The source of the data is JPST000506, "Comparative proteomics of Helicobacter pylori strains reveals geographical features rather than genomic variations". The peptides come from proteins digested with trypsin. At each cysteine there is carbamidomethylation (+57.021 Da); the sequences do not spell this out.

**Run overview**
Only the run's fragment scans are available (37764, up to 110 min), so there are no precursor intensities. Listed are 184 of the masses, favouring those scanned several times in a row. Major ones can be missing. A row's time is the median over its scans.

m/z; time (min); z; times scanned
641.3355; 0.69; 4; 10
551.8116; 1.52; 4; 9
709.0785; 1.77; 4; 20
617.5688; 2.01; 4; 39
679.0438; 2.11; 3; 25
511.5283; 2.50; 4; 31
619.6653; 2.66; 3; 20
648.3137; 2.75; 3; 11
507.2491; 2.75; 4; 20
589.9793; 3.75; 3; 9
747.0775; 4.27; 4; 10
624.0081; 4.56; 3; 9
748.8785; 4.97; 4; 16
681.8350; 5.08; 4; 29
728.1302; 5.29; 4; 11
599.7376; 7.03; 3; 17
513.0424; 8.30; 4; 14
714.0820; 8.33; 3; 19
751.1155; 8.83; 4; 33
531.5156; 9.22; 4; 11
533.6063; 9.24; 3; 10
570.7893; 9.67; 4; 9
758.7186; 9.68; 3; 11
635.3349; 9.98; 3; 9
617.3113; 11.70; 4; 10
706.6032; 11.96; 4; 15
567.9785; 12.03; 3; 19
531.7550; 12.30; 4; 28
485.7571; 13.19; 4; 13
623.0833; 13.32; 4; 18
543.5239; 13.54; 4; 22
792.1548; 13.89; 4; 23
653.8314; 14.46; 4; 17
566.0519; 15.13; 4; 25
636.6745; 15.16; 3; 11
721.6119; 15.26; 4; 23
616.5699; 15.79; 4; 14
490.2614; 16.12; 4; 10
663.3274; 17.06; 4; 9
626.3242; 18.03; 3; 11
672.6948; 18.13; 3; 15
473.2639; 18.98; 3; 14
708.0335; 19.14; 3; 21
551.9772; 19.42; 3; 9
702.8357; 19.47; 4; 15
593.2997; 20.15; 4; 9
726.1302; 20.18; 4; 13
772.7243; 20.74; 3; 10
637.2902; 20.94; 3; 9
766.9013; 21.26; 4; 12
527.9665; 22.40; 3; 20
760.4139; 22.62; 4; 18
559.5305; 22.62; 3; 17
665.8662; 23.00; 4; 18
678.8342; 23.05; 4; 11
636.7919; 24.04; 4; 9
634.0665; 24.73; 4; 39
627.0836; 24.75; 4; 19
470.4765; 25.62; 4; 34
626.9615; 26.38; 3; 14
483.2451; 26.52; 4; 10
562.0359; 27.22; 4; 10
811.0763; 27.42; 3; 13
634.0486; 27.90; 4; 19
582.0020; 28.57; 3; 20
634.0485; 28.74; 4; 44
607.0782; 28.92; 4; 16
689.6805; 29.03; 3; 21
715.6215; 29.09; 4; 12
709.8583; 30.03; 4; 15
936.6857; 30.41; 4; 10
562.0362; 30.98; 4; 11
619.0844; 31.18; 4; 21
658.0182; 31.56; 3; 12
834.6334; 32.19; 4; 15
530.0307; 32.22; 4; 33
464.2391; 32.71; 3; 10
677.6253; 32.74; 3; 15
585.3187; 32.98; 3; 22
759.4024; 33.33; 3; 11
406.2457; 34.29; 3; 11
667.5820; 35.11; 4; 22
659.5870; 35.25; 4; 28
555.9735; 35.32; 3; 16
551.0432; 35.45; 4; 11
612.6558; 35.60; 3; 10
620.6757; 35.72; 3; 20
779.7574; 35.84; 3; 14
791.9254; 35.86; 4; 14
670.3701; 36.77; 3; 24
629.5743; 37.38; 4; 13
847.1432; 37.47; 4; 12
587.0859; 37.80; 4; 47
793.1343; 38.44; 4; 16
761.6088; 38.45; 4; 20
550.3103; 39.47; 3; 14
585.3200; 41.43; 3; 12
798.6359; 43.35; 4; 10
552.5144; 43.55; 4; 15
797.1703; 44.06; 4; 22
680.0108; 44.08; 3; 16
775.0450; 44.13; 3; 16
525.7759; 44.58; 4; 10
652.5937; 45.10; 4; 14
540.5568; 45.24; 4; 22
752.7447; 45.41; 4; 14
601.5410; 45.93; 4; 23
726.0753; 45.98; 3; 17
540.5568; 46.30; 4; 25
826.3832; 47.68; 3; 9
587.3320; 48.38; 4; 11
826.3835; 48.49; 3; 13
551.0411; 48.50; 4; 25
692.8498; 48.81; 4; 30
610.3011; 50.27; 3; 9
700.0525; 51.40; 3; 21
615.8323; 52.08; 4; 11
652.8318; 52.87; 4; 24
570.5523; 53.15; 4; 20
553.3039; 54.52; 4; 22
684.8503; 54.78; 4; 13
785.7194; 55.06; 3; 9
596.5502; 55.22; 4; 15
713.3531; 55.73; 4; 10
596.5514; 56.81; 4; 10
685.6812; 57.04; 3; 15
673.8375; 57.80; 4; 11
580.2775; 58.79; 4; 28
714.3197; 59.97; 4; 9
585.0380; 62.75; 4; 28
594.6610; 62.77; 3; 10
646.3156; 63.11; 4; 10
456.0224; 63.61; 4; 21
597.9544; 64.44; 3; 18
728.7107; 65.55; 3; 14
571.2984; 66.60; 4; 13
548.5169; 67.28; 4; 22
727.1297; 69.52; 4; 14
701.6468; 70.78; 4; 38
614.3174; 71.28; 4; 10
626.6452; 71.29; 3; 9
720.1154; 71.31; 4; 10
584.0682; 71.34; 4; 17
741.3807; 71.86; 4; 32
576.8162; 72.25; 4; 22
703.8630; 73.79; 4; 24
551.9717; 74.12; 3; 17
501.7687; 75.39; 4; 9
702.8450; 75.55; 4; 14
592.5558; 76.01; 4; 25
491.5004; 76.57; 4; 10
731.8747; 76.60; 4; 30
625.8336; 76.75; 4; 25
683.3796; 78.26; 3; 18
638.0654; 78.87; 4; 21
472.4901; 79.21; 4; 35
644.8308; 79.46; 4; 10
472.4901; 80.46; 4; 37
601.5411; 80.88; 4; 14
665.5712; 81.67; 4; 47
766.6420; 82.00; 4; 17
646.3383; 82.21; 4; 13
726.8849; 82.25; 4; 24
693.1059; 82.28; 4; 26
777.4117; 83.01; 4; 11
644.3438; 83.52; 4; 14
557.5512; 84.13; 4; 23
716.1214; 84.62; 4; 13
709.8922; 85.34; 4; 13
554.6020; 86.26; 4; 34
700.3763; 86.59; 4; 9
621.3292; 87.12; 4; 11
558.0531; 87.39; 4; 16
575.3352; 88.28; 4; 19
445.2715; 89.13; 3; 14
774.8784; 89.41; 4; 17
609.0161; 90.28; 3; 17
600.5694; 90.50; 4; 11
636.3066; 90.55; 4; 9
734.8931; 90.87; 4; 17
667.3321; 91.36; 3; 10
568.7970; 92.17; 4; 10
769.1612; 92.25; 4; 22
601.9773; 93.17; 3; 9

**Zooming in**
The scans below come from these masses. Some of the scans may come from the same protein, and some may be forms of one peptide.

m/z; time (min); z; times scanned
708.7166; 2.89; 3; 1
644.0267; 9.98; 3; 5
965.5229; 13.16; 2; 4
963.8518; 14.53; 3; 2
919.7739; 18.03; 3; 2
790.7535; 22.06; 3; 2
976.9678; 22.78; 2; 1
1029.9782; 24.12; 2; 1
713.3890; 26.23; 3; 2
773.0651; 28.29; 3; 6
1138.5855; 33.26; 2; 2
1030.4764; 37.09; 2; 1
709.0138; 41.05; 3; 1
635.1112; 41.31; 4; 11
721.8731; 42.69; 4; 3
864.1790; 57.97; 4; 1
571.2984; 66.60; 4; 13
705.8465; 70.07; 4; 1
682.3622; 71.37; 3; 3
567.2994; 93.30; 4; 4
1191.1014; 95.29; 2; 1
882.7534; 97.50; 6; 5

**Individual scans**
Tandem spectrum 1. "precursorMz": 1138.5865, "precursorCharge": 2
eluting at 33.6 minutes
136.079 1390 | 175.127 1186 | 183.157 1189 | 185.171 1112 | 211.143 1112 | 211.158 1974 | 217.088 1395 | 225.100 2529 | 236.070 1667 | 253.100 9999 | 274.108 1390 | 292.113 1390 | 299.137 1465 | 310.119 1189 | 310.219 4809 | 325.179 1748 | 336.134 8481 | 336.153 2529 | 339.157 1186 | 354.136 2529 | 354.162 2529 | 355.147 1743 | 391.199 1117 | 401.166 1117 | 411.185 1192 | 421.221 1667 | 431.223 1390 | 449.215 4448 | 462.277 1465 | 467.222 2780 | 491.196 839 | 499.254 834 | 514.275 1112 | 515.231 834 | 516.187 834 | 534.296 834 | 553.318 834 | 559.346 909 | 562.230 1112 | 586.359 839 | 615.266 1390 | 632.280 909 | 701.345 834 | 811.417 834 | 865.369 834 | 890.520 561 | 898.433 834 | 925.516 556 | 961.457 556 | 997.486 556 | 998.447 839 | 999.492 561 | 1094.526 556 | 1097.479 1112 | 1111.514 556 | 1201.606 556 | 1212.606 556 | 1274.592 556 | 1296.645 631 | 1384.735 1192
Marked peaks: 462.277 is y4, 811.417 is y7, 898.433 is y8, 997.486 is y9, 1274.592 is y11, 354.136 is b3, 467.222 is b4, 1094.526 is y10-NH3, 336.134 is b3-H2O, 449.215 is b4-H2O, 225.100 is a2, 586.359 is internal-PLVLY, 136.079 is Imm-Y
Proposed sequence: DHTLLPLVLYNVSGEYAMLK
Estimated confidence: good, 90%
Source protein: Delta-aminolevulinic acid dehydratase (DD776_01240, A0A496JFW3)

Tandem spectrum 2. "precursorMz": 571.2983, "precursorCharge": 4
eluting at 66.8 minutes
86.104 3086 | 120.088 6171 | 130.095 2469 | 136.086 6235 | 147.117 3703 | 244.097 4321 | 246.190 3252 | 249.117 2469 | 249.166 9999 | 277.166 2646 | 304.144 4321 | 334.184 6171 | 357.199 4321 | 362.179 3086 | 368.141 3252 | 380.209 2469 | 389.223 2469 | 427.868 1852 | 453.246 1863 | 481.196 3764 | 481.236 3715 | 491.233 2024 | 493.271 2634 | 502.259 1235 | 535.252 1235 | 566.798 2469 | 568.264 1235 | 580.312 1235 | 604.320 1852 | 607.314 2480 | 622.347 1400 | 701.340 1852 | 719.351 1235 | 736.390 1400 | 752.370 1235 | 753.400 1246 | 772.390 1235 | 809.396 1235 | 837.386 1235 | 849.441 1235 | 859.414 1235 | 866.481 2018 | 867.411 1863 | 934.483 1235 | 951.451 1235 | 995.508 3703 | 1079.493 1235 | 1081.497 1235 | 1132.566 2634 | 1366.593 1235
Marked peaks: 622.347 is y5, 753.400 is y6, 866.481 is y7, 995.508 is y8, 1132.566 is y9, 566.798 is y9++, 849.441 is y7-NH3
Proposed sequence: LYGM(+15.99)VTLDQIHEIMQTFVK
Estimated confidence: good, 90%
Source protein: 3-dehydroquinate dehydratase (aroQ, Q48255)

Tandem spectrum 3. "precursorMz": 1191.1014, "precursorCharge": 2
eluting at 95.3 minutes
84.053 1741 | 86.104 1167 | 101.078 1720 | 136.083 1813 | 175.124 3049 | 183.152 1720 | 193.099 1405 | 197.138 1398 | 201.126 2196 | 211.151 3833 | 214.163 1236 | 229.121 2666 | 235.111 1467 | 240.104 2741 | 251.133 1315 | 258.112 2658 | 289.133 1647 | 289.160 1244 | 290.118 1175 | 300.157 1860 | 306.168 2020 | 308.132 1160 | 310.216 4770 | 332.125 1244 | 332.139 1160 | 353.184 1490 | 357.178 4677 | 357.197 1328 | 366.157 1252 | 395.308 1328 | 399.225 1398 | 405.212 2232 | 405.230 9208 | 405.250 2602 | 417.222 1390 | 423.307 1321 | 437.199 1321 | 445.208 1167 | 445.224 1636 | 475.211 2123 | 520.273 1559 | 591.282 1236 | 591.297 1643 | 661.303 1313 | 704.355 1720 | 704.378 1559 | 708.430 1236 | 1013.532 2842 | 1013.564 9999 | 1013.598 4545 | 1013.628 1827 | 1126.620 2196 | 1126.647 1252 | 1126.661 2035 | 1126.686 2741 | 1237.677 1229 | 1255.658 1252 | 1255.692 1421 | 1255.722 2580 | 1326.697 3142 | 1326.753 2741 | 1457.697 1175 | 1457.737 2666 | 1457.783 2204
Marked peaks: 405.230 is y3, 591.297 is y5, 704.378 is y6, 1013.564 is y9, 1126.661 is y10, 1255.722 is y11, 1326.753 is y12, 1457.783 is y13, 229.121 is b2, 357.178 is b3, 289.133 is y2-NH3, 1237.677 is y11-H2O, 201.126 is a2, 300.157 is internal-IAD, 310.216 is internal-PLV, 399.225 is internal-VIAD
Proposed sequence: VEQIGYSFMAEIPLVIADVMR
Estimated confidence: firm, 99%
Source protein: 2-oxoglutarate synthase subunit alpha (BIZ48_02815, A0A0K9MSJ2)

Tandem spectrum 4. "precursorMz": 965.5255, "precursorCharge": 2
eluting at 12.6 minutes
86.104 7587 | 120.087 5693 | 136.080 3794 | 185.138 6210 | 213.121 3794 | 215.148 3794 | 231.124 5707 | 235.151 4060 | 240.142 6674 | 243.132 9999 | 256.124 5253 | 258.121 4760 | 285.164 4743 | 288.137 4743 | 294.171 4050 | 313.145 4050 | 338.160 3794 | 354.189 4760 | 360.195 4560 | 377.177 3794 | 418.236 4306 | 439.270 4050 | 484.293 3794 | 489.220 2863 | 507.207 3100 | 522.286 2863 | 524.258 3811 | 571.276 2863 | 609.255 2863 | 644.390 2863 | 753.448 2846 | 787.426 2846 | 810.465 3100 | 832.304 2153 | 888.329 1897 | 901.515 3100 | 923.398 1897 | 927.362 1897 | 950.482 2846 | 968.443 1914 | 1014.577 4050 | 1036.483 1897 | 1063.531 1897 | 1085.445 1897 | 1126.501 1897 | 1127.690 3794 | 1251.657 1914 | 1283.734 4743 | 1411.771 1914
Marked peaks: 418.236 is y4, 644.390 is y6, 901.515 is y9, 1014.577 is y10, 1283.734 is y13, 288.137 is b3-H2O
Proposed sequence: FTGVGGQGVLLAGEILAEAK
Estimated confidence: good, 90%
Source protein: 2-oxoglutarate:acceptor oxidoreductase (oorC, A0AAC8N103)

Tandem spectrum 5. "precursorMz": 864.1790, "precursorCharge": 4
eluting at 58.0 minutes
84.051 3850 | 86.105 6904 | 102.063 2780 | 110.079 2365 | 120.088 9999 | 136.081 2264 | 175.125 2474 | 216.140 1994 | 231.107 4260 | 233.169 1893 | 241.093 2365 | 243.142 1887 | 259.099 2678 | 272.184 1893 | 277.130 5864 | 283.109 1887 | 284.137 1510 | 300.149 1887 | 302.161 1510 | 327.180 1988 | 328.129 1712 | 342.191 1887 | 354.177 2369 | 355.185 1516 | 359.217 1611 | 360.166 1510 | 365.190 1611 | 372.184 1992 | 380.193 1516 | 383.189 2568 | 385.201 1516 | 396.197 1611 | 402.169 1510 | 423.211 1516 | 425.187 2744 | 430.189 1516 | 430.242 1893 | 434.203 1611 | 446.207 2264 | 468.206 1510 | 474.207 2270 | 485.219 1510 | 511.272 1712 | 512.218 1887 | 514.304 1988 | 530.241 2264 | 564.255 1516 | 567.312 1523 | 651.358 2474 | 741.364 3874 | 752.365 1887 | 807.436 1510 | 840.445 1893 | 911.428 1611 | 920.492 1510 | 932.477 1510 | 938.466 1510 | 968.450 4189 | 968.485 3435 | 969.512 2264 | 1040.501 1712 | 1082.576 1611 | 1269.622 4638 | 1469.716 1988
Marked peaks: 430.242 is y4, 741.364 is y7, 840.445 is y8, 968.485 is y10, 1269.622 is y13, 372.184 is b3
Proposed sequence: EELFEIDTALLHGVCGISSLGMIGAVSSHASPR
Estimated confidence: tentative, 60%
Other contenders: anything else - tentative, 40%
Source protein: Lactate utilization protein C (F7218_07610, A0A7K1P293), if the peptide is right

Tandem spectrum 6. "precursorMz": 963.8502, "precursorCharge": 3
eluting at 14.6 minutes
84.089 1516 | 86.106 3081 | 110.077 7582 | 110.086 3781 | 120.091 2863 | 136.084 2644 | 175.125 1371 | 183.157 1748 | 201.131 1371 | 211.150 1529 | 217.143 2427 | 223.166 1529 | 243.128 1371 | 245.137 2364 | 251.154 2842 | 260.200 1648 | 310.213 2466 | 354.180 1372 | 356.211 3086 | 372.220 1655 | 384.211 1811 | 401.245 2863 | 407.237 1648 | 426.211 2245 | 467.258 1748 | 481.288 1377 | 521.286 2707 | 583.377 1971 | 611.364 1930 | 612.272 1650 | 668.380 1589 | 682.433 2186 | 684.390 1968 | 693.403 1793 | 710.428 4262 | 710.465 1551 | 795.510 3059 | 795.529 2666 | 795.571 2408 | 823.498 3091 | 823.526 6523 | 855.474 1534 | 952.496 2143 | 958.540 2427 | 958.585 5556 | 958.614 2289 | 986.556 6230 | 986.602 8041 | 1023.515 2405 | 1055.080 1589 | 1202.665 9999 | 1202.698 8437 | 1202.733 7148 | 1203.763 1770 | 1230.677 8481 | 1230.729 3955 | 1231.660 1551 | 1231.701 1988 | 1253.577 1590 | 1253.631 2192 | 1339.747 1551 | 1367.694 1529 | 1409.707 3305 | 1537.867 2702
Marked peaks: 260.200 is y2, 521.286 is y5, 952.496 is y9, 1253.631 is y12, 1409.707 is y14, 611.364 is b5, 710.428 is b6, 823.526 is b7, 986.602 is b8, 1230.729 is b10, 684.390 is b11++, 1537.867 is b13, 1055.080 is b19++, 384.211 is b3-NH3, 693.403 is b6-NH3, 583.377 is a5, 795.529 is a7, 958.585 is a8, 310.213 is internal-PLV, 407.237 is internal-HLGV
Proposed sequence: MLRPLVIYPFHLGVTEAGNLFSSSIK
Estimated confidence: firm, 99%
Source protein: 4-hydroxy-3-methylbut-2-en-1-yl diphosphate synthase (flavodoxin) (ispG, O25342)

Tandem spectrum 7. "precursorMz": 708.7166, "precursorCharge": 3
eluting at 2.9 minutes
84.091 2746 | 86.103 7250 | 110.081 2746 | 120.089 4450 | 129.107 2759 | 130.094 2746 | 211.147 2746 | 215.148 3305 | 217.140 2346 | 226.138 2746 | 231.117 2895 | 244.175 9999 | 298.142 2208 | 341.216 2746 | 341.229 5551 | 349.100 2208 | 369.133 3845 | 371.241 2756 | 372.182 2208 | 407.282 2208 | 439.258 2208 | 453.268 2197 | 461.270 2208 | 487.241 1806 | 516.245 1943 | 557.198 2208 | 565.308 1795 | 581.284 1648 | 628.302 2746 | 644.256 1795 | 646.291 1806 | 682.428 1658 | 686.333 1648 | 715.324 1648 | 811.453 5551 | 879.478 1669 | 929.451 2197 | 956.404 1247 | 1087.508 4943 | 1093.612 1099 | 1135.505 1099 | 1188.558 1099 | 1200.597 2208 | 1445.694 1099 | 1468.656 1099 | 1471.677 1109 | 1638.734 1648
Marked peaks: 341.216 is y3, 811.453 is y7, 628.302 is b5, 929.451 is b8, 1087.508 is b10, 1200.597 is b11
Proposed sequence: KIEPCMGLSALLELDLPPK
Estimated confidence: good, 90%
Source protein: Ribosomal RNA small subunit methyltransferase I (rsmI, A0A7K1P0U8)

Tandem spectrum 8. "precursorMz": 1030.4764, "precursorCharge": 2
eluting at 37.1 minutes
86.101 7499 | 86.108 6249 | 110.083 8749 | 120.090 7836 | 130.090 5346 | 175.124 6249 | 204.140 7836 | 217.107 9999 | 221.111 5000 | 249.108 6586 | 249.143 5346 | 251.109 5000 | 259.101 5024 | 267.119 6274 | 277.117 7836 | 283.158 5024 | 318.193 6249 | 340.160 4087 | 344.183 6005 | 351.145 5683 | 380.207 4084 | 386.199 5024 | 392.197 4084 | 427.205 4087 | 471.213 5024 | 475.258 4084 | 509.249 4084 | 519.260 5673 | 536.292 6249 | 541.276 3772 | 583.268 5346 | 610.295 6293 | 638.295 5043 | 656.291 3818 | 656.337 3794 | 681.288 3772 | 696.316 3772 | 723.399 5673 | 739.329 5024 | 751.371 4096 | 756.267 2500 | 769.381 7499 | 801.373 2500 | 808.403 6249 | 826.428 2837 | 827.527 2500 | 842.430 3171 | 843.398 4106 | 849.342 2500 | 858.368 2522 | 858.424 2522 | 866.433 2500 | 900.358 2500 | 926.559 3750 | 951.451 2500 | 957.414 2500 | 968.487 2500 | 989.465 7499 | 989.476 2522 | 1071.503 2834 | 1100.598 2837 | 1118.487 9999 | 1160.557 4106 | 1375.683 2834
Marked peaks: 536.292 is y5, 696.316 is y6, 843.398 is y7, 1071.503 is y9, 277.117 is b2, 656.291 is b5, 769.381 is b6, 989.476 is b8, 957.414 is b16++, 519.260 is y5-NH3, 638.295 is b5-H2O, 751.371 is b6-H2O, 808.403 is b7-H2O
Proposed sequence: EFLEHLGYEVFCAFNGK
Estimated confidence: firm, 99%
Source protein: Two-component regulator (BCM300_01308, A0A238GWL7)

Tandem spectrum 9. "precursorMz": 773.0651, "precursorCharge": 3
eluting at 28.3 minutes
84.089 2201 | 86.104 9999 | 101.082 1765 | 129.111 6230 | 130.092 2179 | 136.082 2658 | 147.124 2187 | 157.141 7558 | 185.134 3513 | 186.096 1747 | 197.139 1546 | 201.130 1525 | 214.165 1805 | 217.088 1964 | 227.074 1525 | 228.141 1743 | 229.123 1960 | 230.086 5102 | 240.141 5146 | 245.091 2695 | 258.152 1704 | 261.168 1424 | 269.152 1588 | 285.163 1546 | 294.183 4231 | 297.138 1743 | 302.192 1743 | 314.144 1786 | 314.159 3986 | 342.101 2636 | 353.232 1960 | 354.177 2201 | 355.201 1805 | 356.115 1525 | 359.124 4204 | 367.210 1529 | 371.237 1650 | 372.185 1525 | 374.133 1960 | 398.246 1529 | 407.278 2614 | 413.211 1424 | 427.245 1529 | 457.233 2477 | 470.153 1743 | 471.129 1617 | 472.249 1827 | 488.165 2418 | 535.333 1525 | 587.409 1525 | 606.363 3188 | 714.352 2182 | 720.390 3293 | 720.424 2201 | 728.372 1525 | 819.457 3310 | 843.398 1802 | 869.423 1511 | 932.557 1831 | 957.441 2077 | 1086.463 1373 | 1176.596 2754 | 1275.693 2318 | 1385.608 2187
Marked peaks: 294.183 is y2, 535.333 is y4, 606.363 is y5, 720.390 is y6, 819.457 is y7, 932.557 is y8, 1275.693 is y11
Proposed sequence: ALNDEELEKVEDLVNAQIFK
Estimated confidence: fair, 65%
Other contenders: anything else - speculative, 35%
Source protein: Alanine--tRNA ligase (alaS, Q9ZJY5), if the peptide is right

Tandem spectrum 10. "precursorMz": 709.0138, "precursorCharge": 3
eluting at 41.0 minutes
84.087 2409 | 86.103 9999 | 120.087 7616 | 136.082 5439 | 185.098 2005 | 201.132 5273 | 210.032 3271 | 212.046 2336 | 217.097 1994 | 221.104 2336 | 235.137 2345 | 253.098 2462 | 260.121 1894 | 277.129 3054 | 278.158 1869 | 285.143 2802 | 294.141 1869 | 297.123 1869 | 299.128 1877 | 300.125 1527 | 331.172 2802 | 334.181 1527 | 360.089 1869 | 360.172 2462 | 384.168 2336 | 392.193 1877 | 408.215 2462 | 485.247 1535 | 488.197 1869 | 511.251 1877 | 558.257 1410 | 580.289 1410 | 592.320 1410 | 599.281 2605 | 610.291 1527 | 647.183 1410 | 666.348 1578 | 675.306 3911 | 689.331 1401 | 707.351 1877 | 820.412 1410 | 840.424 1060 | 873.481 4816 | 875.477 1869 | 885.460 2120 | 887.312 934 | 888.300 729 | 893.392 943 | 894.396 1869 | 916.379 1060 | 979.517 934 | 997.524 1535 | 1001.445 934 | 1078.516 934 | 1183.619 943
Marked peaks: 278.158 is y2, 707.351 is y6, 334.181 is b3
Proposed sequence: YIGYVGAGTFEFLLDSNMK
Estimated confidence: good, 90%
Source protein: Biotin carboxylase (accC, A0AAN1K069)

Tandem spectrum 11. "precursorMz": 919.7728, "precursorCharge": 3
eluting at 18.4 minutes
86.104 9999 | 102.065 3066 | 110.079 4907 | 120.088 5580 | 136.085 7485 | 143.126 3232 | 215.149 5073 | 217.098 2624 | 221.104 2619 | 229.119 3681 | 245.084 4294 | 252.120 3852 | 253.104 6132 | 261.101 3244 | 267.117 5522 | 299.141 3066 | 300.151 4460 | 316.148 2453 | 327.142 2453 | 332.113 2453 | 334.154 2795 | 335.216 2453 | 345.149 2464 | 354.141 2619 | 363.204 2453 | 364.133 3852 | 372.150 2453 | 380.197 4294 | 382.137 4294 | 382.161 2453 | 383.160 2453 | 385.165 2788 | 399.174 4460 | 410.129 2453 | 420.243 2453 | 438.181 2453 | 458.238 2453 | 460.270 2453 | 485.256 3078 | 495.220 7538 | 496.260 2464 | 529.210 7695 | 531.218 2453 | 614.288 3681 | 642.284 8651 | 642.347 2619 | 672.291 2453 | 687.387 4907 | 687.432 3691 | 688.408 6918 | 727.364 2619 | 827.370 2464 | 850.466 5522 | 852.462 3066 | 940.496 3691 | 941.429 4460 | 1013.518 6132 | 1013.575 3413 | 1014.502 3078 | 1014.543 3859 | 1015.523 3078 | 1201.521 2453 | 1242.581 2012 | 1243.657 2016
Marked peaks: 485.256 is y4, 614.288 is y5, 727.364 is y6, 1013.518 is y9, 1242.581 is b10, 299.141 is y5-NH3++
Proposed sequence: HSNAWKEEFLEMLENATLESHNK
Estimated confidence: tentative, 60%
Other contenders: IEHDFIGQMEISDEVYYGIQTLR isolated at M+1 - speculative, 5%; anything else - speculative, 35%
Different peptides fit this precursor.
Source protein: Restriction endonuclease (BB468_00005, A0AB36S4D5), if the peptide is right

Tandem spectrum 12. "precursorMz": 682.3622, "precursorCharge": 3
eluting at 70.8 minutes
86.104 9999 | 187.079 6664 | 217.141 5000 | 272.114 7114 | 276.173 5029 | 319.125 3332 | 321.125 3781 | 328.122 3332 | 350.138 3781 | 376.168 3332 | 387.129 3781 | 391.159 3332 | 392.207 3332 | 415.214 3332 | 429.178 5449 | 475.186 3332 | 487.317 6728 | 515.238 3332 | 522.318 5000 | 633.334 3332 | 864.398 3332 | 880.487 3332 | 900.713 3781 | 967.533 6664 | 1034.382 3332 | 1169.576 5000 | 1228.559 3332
Marked peaks: no ion series assigned
Proposed sequence: unknown

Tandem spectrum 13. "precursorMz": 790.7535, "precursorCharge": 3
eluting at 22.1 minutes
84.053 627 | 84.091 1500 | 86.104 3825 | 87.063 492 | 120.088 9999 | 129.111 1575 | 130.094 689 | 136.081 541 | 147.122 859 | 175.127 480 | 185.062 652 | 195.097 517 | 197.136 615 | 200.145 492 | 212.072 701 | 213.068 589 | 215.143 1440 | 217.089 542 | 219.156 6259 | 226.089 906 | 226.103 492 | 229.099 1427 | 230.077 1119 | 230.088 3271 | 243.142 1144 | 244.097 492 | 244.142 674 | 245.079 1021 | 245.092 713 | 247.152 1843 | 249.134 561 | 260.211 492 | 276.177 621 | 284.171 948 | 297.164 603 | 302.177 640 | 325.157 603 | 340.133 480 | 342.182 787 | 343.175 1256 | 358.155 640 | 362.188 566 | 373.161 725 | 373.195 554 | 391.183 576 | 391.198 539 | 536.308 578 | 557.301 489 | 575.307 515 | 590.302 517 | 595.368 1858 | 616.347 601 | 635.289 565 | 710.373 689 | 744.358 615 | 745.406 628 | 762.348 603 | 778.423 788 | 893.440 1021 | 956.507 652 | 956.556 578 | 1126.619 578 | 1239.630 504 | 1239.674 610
Marked peaks: 536.308 is y4, 778.423 is y6, 1239.674 is y10
Proposed sequence: FVLENNLSTIAFKDELEFLK
Estimated confidence: tentative, 60%
Other contenders: anything else - tentative, 40%
Source protein: Protein hydE (F7218_07505, A0A7K1P1W0), if the peptide is right

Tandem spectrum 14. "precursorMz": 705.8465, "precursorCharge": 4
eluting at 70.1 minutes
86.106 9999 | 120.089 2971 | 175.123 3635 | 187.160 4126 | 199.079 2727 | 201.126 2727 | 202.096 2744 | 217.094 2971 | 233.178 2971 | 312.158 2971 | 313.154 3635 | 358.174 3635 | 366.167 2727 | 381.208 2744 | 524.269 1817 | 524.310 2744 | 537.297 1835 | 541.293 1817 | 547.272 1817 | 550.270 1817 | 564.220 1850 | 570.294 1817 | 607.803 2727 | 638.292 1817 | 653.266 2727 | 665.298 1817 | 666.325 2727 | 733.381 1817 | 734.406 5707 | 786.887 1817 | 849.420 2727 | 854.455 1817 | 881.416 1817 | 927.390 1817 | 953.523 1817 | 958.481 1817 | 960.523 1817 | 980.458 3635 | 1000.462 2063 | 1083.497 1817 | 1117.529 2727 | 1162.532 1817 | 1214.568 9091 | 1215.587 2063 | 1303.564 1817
Marked peaks: 734.406 is y6, 1117.529 is y9, 607.803 is y10++, 786.887 is y13++, 550.270 is y9-H2O++, 201.126 is a2
Proposed sequence: LDESFDLVITDINMPHMDGLEFLR
Estimated confidence: tentative, 50%
Other contenders: anything else - tentative, 50%
Source protein: Transcriptional regulatory protein FlgR (flgR, O25408), if the peptide is right

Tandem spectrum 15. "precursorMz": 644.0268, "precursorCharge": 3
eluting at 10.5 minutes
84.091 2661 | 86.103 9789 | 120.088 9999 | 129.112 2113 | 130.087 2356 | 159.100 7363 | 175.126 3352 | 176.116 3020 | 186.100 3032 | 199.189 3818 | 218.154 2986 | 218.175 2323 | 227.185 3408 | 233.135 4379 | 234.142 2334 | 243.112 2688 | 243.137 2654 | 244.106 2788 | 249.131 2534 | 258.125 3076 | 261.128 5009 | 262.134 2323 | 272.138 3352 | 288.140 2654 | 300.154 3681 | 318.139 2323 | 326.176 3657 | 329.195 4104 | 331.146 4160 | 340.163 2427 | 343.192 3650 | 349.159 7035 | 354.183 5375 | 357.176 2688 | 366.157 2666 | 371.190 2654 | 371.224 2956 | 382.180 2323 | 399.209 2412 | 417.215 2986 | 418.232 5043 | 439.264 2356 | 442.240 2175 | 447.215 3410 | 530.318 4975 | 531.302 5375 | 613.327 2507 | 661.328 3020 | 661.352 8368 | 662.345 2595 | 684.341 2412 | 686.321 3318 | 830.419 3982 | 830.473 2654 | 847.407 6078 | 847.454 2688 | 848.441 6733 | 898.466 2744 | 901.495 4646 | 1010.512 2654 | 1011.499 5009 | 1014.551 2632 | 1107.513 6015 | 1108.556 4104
Marked peaks: 418.232 is y4, 830.473 is y8, 901.495 is y9, 130.087 is y1-NH3, 442.240 is y9-H2O++, 288.140 is b3-H2O, 686.321 is b8-H2O, 898.466 is b10-H2O
Proposed sequence: FTGVGGQGVLLAGEILAEAK
Estimated confidence: tentative, 60%
Other contenders: anything else - tentative, 40%
Source protein: 2-oxoglutarate:acceptor oxidoreductase (oorC, A0AAC8N103), if the peptide is right

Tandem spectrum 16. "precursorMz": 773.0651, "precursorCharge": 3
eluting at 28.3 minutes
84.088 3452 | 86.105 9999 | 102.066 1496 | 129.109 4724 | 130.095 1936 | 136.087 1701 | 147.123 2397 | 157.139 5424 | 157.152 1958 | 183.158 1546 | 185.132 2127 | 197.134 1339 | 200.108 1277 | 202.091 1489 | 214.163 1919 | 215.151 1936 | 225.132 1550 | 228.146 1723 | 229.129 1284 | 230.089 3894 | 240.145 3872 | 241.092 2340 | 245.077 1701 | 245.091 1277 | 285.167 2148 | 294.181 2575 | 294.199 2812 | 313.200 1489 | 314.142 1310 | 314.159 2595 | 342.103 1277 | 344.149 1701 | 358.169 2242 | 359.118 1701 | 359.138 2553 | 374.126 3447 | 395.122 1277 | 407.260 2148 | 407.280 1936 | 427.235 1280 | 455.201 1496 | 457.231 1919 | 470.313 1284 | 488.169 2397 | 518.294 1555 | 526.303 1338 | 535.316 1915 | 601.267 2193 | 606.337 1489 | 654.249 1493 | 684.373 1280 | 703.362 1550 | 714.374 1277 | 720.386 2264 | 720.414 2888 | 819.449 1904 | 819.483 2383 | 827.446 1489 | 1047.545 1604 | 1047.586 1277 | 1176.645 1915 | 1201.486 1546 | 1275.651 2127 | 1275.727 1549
Marked peaks: 294.181 is y2, 407.260 is y3, 535.316 is y4, 720.414 is y6, 819.483 is y7, 1047.586 is y9, 1176.645 is y10, 1275.727 is y11, 185.132 is b2, 518.294 is y4-NH3
Proposed sequence: ALNDEELEKVEDLVNAQIFK
Estimated confidence: fair, 75%
Other contenders: anything else - speculative, 25%
Source protein: Alanine--tRNA ligase (alaS, Q9ZJY5), if the peptide is right

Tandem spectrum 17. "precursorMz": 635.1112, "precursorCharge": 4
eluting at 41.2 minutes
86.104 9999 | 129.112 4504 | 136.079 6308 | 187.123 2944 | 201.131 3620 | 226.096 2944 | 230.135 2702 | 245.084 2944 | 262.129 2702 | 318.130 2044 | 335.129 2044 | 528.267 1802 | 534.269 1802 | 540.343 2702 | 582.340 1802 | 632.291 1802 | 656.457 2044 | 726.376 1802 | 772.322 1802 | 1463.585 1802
Marked peaks: no ion series assigned
Proposed sequence: not identified

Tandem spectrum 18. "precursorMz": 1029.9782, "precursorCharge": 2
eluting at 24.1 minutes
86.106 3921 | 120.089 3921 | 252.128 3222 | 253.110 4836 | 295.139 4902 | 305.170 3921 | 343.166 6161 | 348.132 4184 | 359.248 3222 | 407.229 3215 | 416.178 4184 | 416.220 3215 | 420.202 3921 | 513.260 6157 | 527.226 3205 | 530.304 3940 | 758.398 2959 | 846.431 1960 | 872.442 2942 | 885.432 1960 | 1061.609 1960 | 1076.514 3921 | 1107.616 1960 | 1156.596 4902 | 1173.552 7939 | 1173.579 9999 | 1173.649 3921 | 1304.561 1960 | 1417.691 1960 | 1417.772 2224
Marked peaks: 530.304 is y5, 872.442 is y8, 1173.579 is y11, 295.139 is b2, 343.166 is y3-NH3, 1156.596 is y11-NH3
Proposed sequence: FFSMELMPGFNVELGNAR
Estimated confidence: tentative, 60%
Other contenders: anything else - tentative, 40%
Source protein: Lipid A deacylase LpxR family protein (EC547_00070, A0AB37V1S1), if the peptide is right

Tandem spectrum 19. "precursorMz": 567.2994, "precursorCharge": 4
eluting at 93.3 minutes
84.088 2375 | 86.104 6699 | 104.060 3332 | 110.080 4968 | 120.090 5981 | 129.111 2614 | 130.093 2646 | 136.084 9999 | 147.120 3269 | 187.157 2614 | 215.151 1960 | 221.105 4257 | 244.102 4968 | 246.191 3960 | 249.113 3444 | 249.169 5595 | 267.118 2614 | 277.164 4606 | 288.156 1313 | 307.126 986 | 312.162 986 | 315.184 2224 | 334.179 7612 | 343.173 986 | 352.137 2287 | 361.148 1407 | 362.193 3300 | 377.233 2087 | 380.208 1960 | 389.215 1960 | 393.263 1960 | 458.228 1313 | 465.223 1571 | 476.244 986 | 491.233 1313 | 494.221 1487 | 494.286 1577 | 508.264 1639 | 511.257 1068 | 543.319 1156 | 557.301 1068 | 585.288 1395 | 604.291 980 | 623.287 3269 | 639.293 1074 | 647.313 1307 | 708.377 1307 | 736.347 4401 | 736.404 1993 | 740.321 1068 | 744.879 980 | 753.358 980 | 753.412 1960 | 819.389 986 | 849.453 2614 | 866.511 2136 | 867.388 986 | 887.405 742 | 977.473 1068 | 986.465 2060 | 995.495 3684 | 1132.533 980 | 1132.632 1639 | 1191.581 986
Marked peaks: 744.879 is y12++, 995.495 is y17++, 334.179 is b3, 465.223 is b4, 849.453 is y7-NH3, 647.313 is b6-H2O
Proposed sequence: LYGMVTLDQIHEIMQTFVK
Estimated confidence: tentative, 60%
Other contenders: anything else - tentative, 40%
Source protein: 3-dehydroquinate dehydratase (aroQ, Q48255), if the peptide is right

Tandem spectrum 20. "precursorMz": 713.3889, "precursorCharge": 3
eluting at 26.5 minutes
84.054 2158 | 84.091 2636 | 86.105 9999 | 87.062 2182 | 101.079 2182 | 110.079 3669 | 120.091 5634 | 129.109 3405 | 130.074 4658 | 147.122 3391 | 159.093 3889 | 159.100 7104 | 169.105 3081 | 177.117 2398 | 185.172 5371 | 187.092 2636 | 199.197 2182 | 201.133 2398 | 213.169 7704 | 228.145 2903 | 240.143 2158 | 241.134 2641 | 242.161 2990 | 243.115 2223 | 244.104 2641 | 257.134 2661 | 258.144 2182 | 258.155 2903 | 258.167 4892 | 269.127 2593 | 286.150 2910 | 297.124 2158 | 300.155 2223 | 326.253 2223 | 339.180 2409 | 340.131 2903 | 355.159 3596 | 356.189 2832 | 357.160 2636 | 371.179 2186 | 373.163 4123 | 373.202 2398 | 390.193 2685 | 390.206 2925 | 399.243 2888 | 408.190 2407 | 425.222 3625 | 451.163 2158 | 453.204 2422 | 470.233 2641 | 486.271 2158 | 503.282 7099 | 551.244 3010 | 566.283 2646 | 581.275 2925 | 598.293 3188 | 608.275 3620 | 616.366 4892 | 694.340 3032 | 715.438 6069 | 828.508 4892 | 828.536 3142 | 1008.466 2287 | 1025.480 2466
Marked peaks: 390.193 is y3, 503.282 is y4, 616.366 is y5, 715.438 is y6, 828.508 is y7, 598.293 is b5, 258.144 is y2-H2O, 187.092 is y3-NH3++, 581.275 is b5-NH3, 694.340 is b6-NH3, 1008.466 is b9-NH3, 470.233 is internal-QNNI, 159.093 is Imm-W
Proposed sequence: LQQNNIQGEWVLVLLNEK
Estimated confidence: good, 90%
Source protein: Ribosomal RNA small subunit methyltransferase I (rsmI, A0A7K1P0U8)

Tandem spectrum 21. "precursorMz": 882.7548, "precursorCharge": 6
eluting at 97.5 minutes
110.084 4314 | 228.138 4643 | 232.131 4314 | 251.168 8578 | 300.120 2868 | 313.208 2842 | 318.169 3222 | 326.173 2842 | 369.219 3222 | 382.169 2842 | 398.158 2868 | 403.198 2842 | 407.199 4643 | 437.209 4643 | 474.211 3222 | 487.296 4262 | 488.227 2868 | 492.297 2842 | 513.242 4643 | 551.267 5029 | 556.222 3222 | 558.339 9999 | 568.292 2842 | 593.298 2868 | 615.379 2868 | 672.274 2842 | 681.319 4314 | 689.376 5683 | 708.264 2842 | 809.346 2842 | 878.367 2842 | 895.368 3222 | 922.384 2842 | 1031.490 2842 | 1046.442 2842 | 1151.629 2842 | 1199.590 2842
Marked peaks: no ion series assigned
Proposed sequence: unidentified

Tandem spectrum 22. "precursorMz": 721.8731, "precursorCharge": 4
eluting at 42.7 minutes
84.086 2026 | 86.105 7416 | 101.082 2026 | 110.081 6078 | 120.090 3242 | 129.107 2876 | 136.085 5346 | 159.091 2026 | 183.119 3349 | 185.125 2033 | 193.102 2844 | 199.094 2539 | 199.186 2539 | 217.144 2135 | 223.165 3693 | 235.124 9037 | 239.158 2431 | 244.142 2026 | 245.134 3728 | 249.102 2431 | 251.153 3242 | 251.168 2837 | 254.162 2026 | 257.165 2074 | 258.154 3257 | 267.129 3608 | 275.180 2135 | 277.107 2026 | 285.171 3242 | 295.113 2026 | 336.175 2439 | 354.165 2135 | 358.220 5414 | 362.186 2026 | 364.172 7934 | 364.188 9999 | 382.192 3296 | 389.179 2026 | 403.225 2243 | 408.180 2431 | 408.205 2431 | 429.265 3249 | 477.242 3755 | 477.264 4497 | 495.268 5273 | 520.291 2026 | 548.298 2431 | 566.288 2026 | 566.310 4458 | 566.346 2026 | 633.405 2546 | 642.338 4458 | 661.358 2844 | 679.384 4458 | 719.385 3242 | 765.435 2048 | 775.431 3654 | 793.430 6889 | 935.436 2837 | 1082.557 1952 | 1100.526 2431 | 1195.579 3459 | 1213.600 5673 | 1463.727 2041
Marked peaks: 1100.526 is y9, 1213.600 is y10, 1463.727 is y12, 382.192 is b3, 495.268 is b4, 566.310 is b5, 679.384 is b6, 793.430 is b7, 1082.557 is b10, 477.242 is y8-H2O++, 1195.579 is y10-H2O, 364.172 is b3-H2O, 477.264 is b4-H2O, 548.298 is b5-H2O, 775.431 is b7-H2O, 765.435 is a7
Proposed sequence: HPFIAINMSAIPEHLLESELFGYQK
Estimated confidence: good, 90%
Source protein: Transcriptional regulatory protein FlgR (flgR, O25408)

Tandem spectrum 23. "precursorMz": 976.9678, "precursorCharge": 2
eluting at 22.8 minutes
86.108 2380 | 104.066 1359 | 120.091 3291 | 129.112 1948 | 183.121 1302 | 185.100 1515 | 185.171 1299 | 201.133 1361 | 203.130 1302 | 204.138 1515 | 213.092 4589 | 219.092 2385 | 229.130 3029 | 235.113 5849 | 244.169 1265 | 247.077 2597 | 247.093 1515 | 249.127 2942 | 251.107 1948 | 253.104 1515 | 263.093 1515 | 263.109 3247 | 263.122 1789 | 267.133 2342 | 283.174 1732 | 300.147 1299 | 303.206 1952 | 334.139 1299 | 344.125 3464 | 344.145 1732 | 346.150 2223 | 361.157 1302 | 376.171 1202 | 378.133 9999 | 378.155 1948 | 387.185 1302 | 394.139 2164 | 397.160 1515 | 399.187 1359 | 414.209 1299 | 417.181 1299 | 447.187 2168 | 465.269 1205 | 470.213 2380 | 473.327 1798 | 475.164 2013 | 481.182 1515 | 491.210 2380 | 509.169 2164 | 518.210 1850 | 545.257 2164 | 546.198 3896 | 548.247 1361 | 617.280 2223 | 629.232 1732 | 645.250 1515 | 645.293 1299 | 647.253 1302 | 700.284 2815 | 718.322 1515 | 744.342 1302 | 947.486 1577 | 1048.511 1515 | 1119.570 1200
Marked peaks: 204.138 is y2, 303.206 is y3, 947.486 is y9, 1048.511 is y10, 1119.570 is y11, 491.210 is b4
Proposed sequence: IDFDMVIATPDMMAVVGK
Estimated confidence: good, 90%
Source protein: Large ribosomal subunit protein uL1 (rplA, Q9ZK21)

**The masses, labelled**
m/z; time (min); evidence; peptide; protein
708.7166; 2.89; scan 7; KIEPCMGLSALLELDLPPK; rsmI
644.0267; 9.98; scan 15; FTGVGGQGVLLAGEILAEAK (uncertain); oorC, if the peptide is right
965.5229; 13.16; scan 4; FTGVGGQGVLLAGEILAEAK; oorC
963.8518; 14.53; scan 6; MLRPLVIYPFHLGVTEAGNLFSSSIK; ispG
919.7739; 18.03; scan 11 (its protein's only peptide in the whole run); HSNAWKEEFLEMLENATLESHNK (uncertain); Restriction endonuclease (A0AB36S4D5), if the peptide is right (rests on one peptide)
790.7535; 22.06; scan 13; FVLENNLSTIAFKDELEFLK (uncertain); Protein hydE (A0A7K1P1W0), if the peptide is right
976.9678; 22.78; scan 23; IDFDMVIATPDMMAVVGK; rplA
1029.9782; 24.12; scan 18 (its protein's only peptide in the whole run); FFSMELMPGFNVELGNAR (uncertain); Lipid A deacylase LpxR family protein (A0AB37V1S1), if the peptide is right (rests on one peptide)
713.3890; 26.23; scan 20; LQQNNIQGEWVLVLLNEK; rsmI
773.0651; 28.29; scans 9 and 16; ALNDEELEKVEDLVNAQIFK (uncertain); alaS, if the peptide is right
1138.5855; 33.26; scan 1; DHTLLPLVLYNVSGEYAMLK; Delta-aminolevulinic acid dehydratase (A0A496JFW3)
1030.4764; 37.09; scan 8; EFLEHLGYEVFCAFNGK; Two-component regulator (A0A238GWL7)
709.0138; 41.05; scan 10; YIGYVGAGTFEFLLDSNMK; accC
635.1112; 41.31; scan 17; unlabelled; -
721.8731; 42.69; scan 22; HPFIAINMSAIPEHLLESELFGYQK; flgR
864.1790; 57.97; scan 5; EELFEIDTALLHGVCGISSLGMIGAVSSHASPR (uncertain); Lactate utilization protein C (A0A7K1P293), if the peptide is right
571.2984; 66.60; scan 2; LYGM(+15.99)VTLDQIHEIMQTFVK; aroQ
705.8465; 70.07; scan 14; LDESFDLVITDINMPHMDGLEFLR (only a guess); flgR, if the peptide is right
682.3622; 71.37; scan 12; unlabelled; -
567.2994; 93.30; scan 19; LYGMVTLDQIHEIMQTFVK (uncertain); aroQ, if the peptide is right
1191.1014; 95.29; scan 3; VEQIGYSFMAEIPLVIADVMR; 2-oxoglutarate synthase subunit alpha (A0A0K9MSJ2)
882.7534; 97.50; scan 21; unlabelled; -

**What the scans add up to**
- Scans 7 and 20: 2 peptides of Ribosomal RNA small subunit methyltransferase I (rsmI, A0A7K1P0U8). These scans cover residues 223-259 of its 287 residues.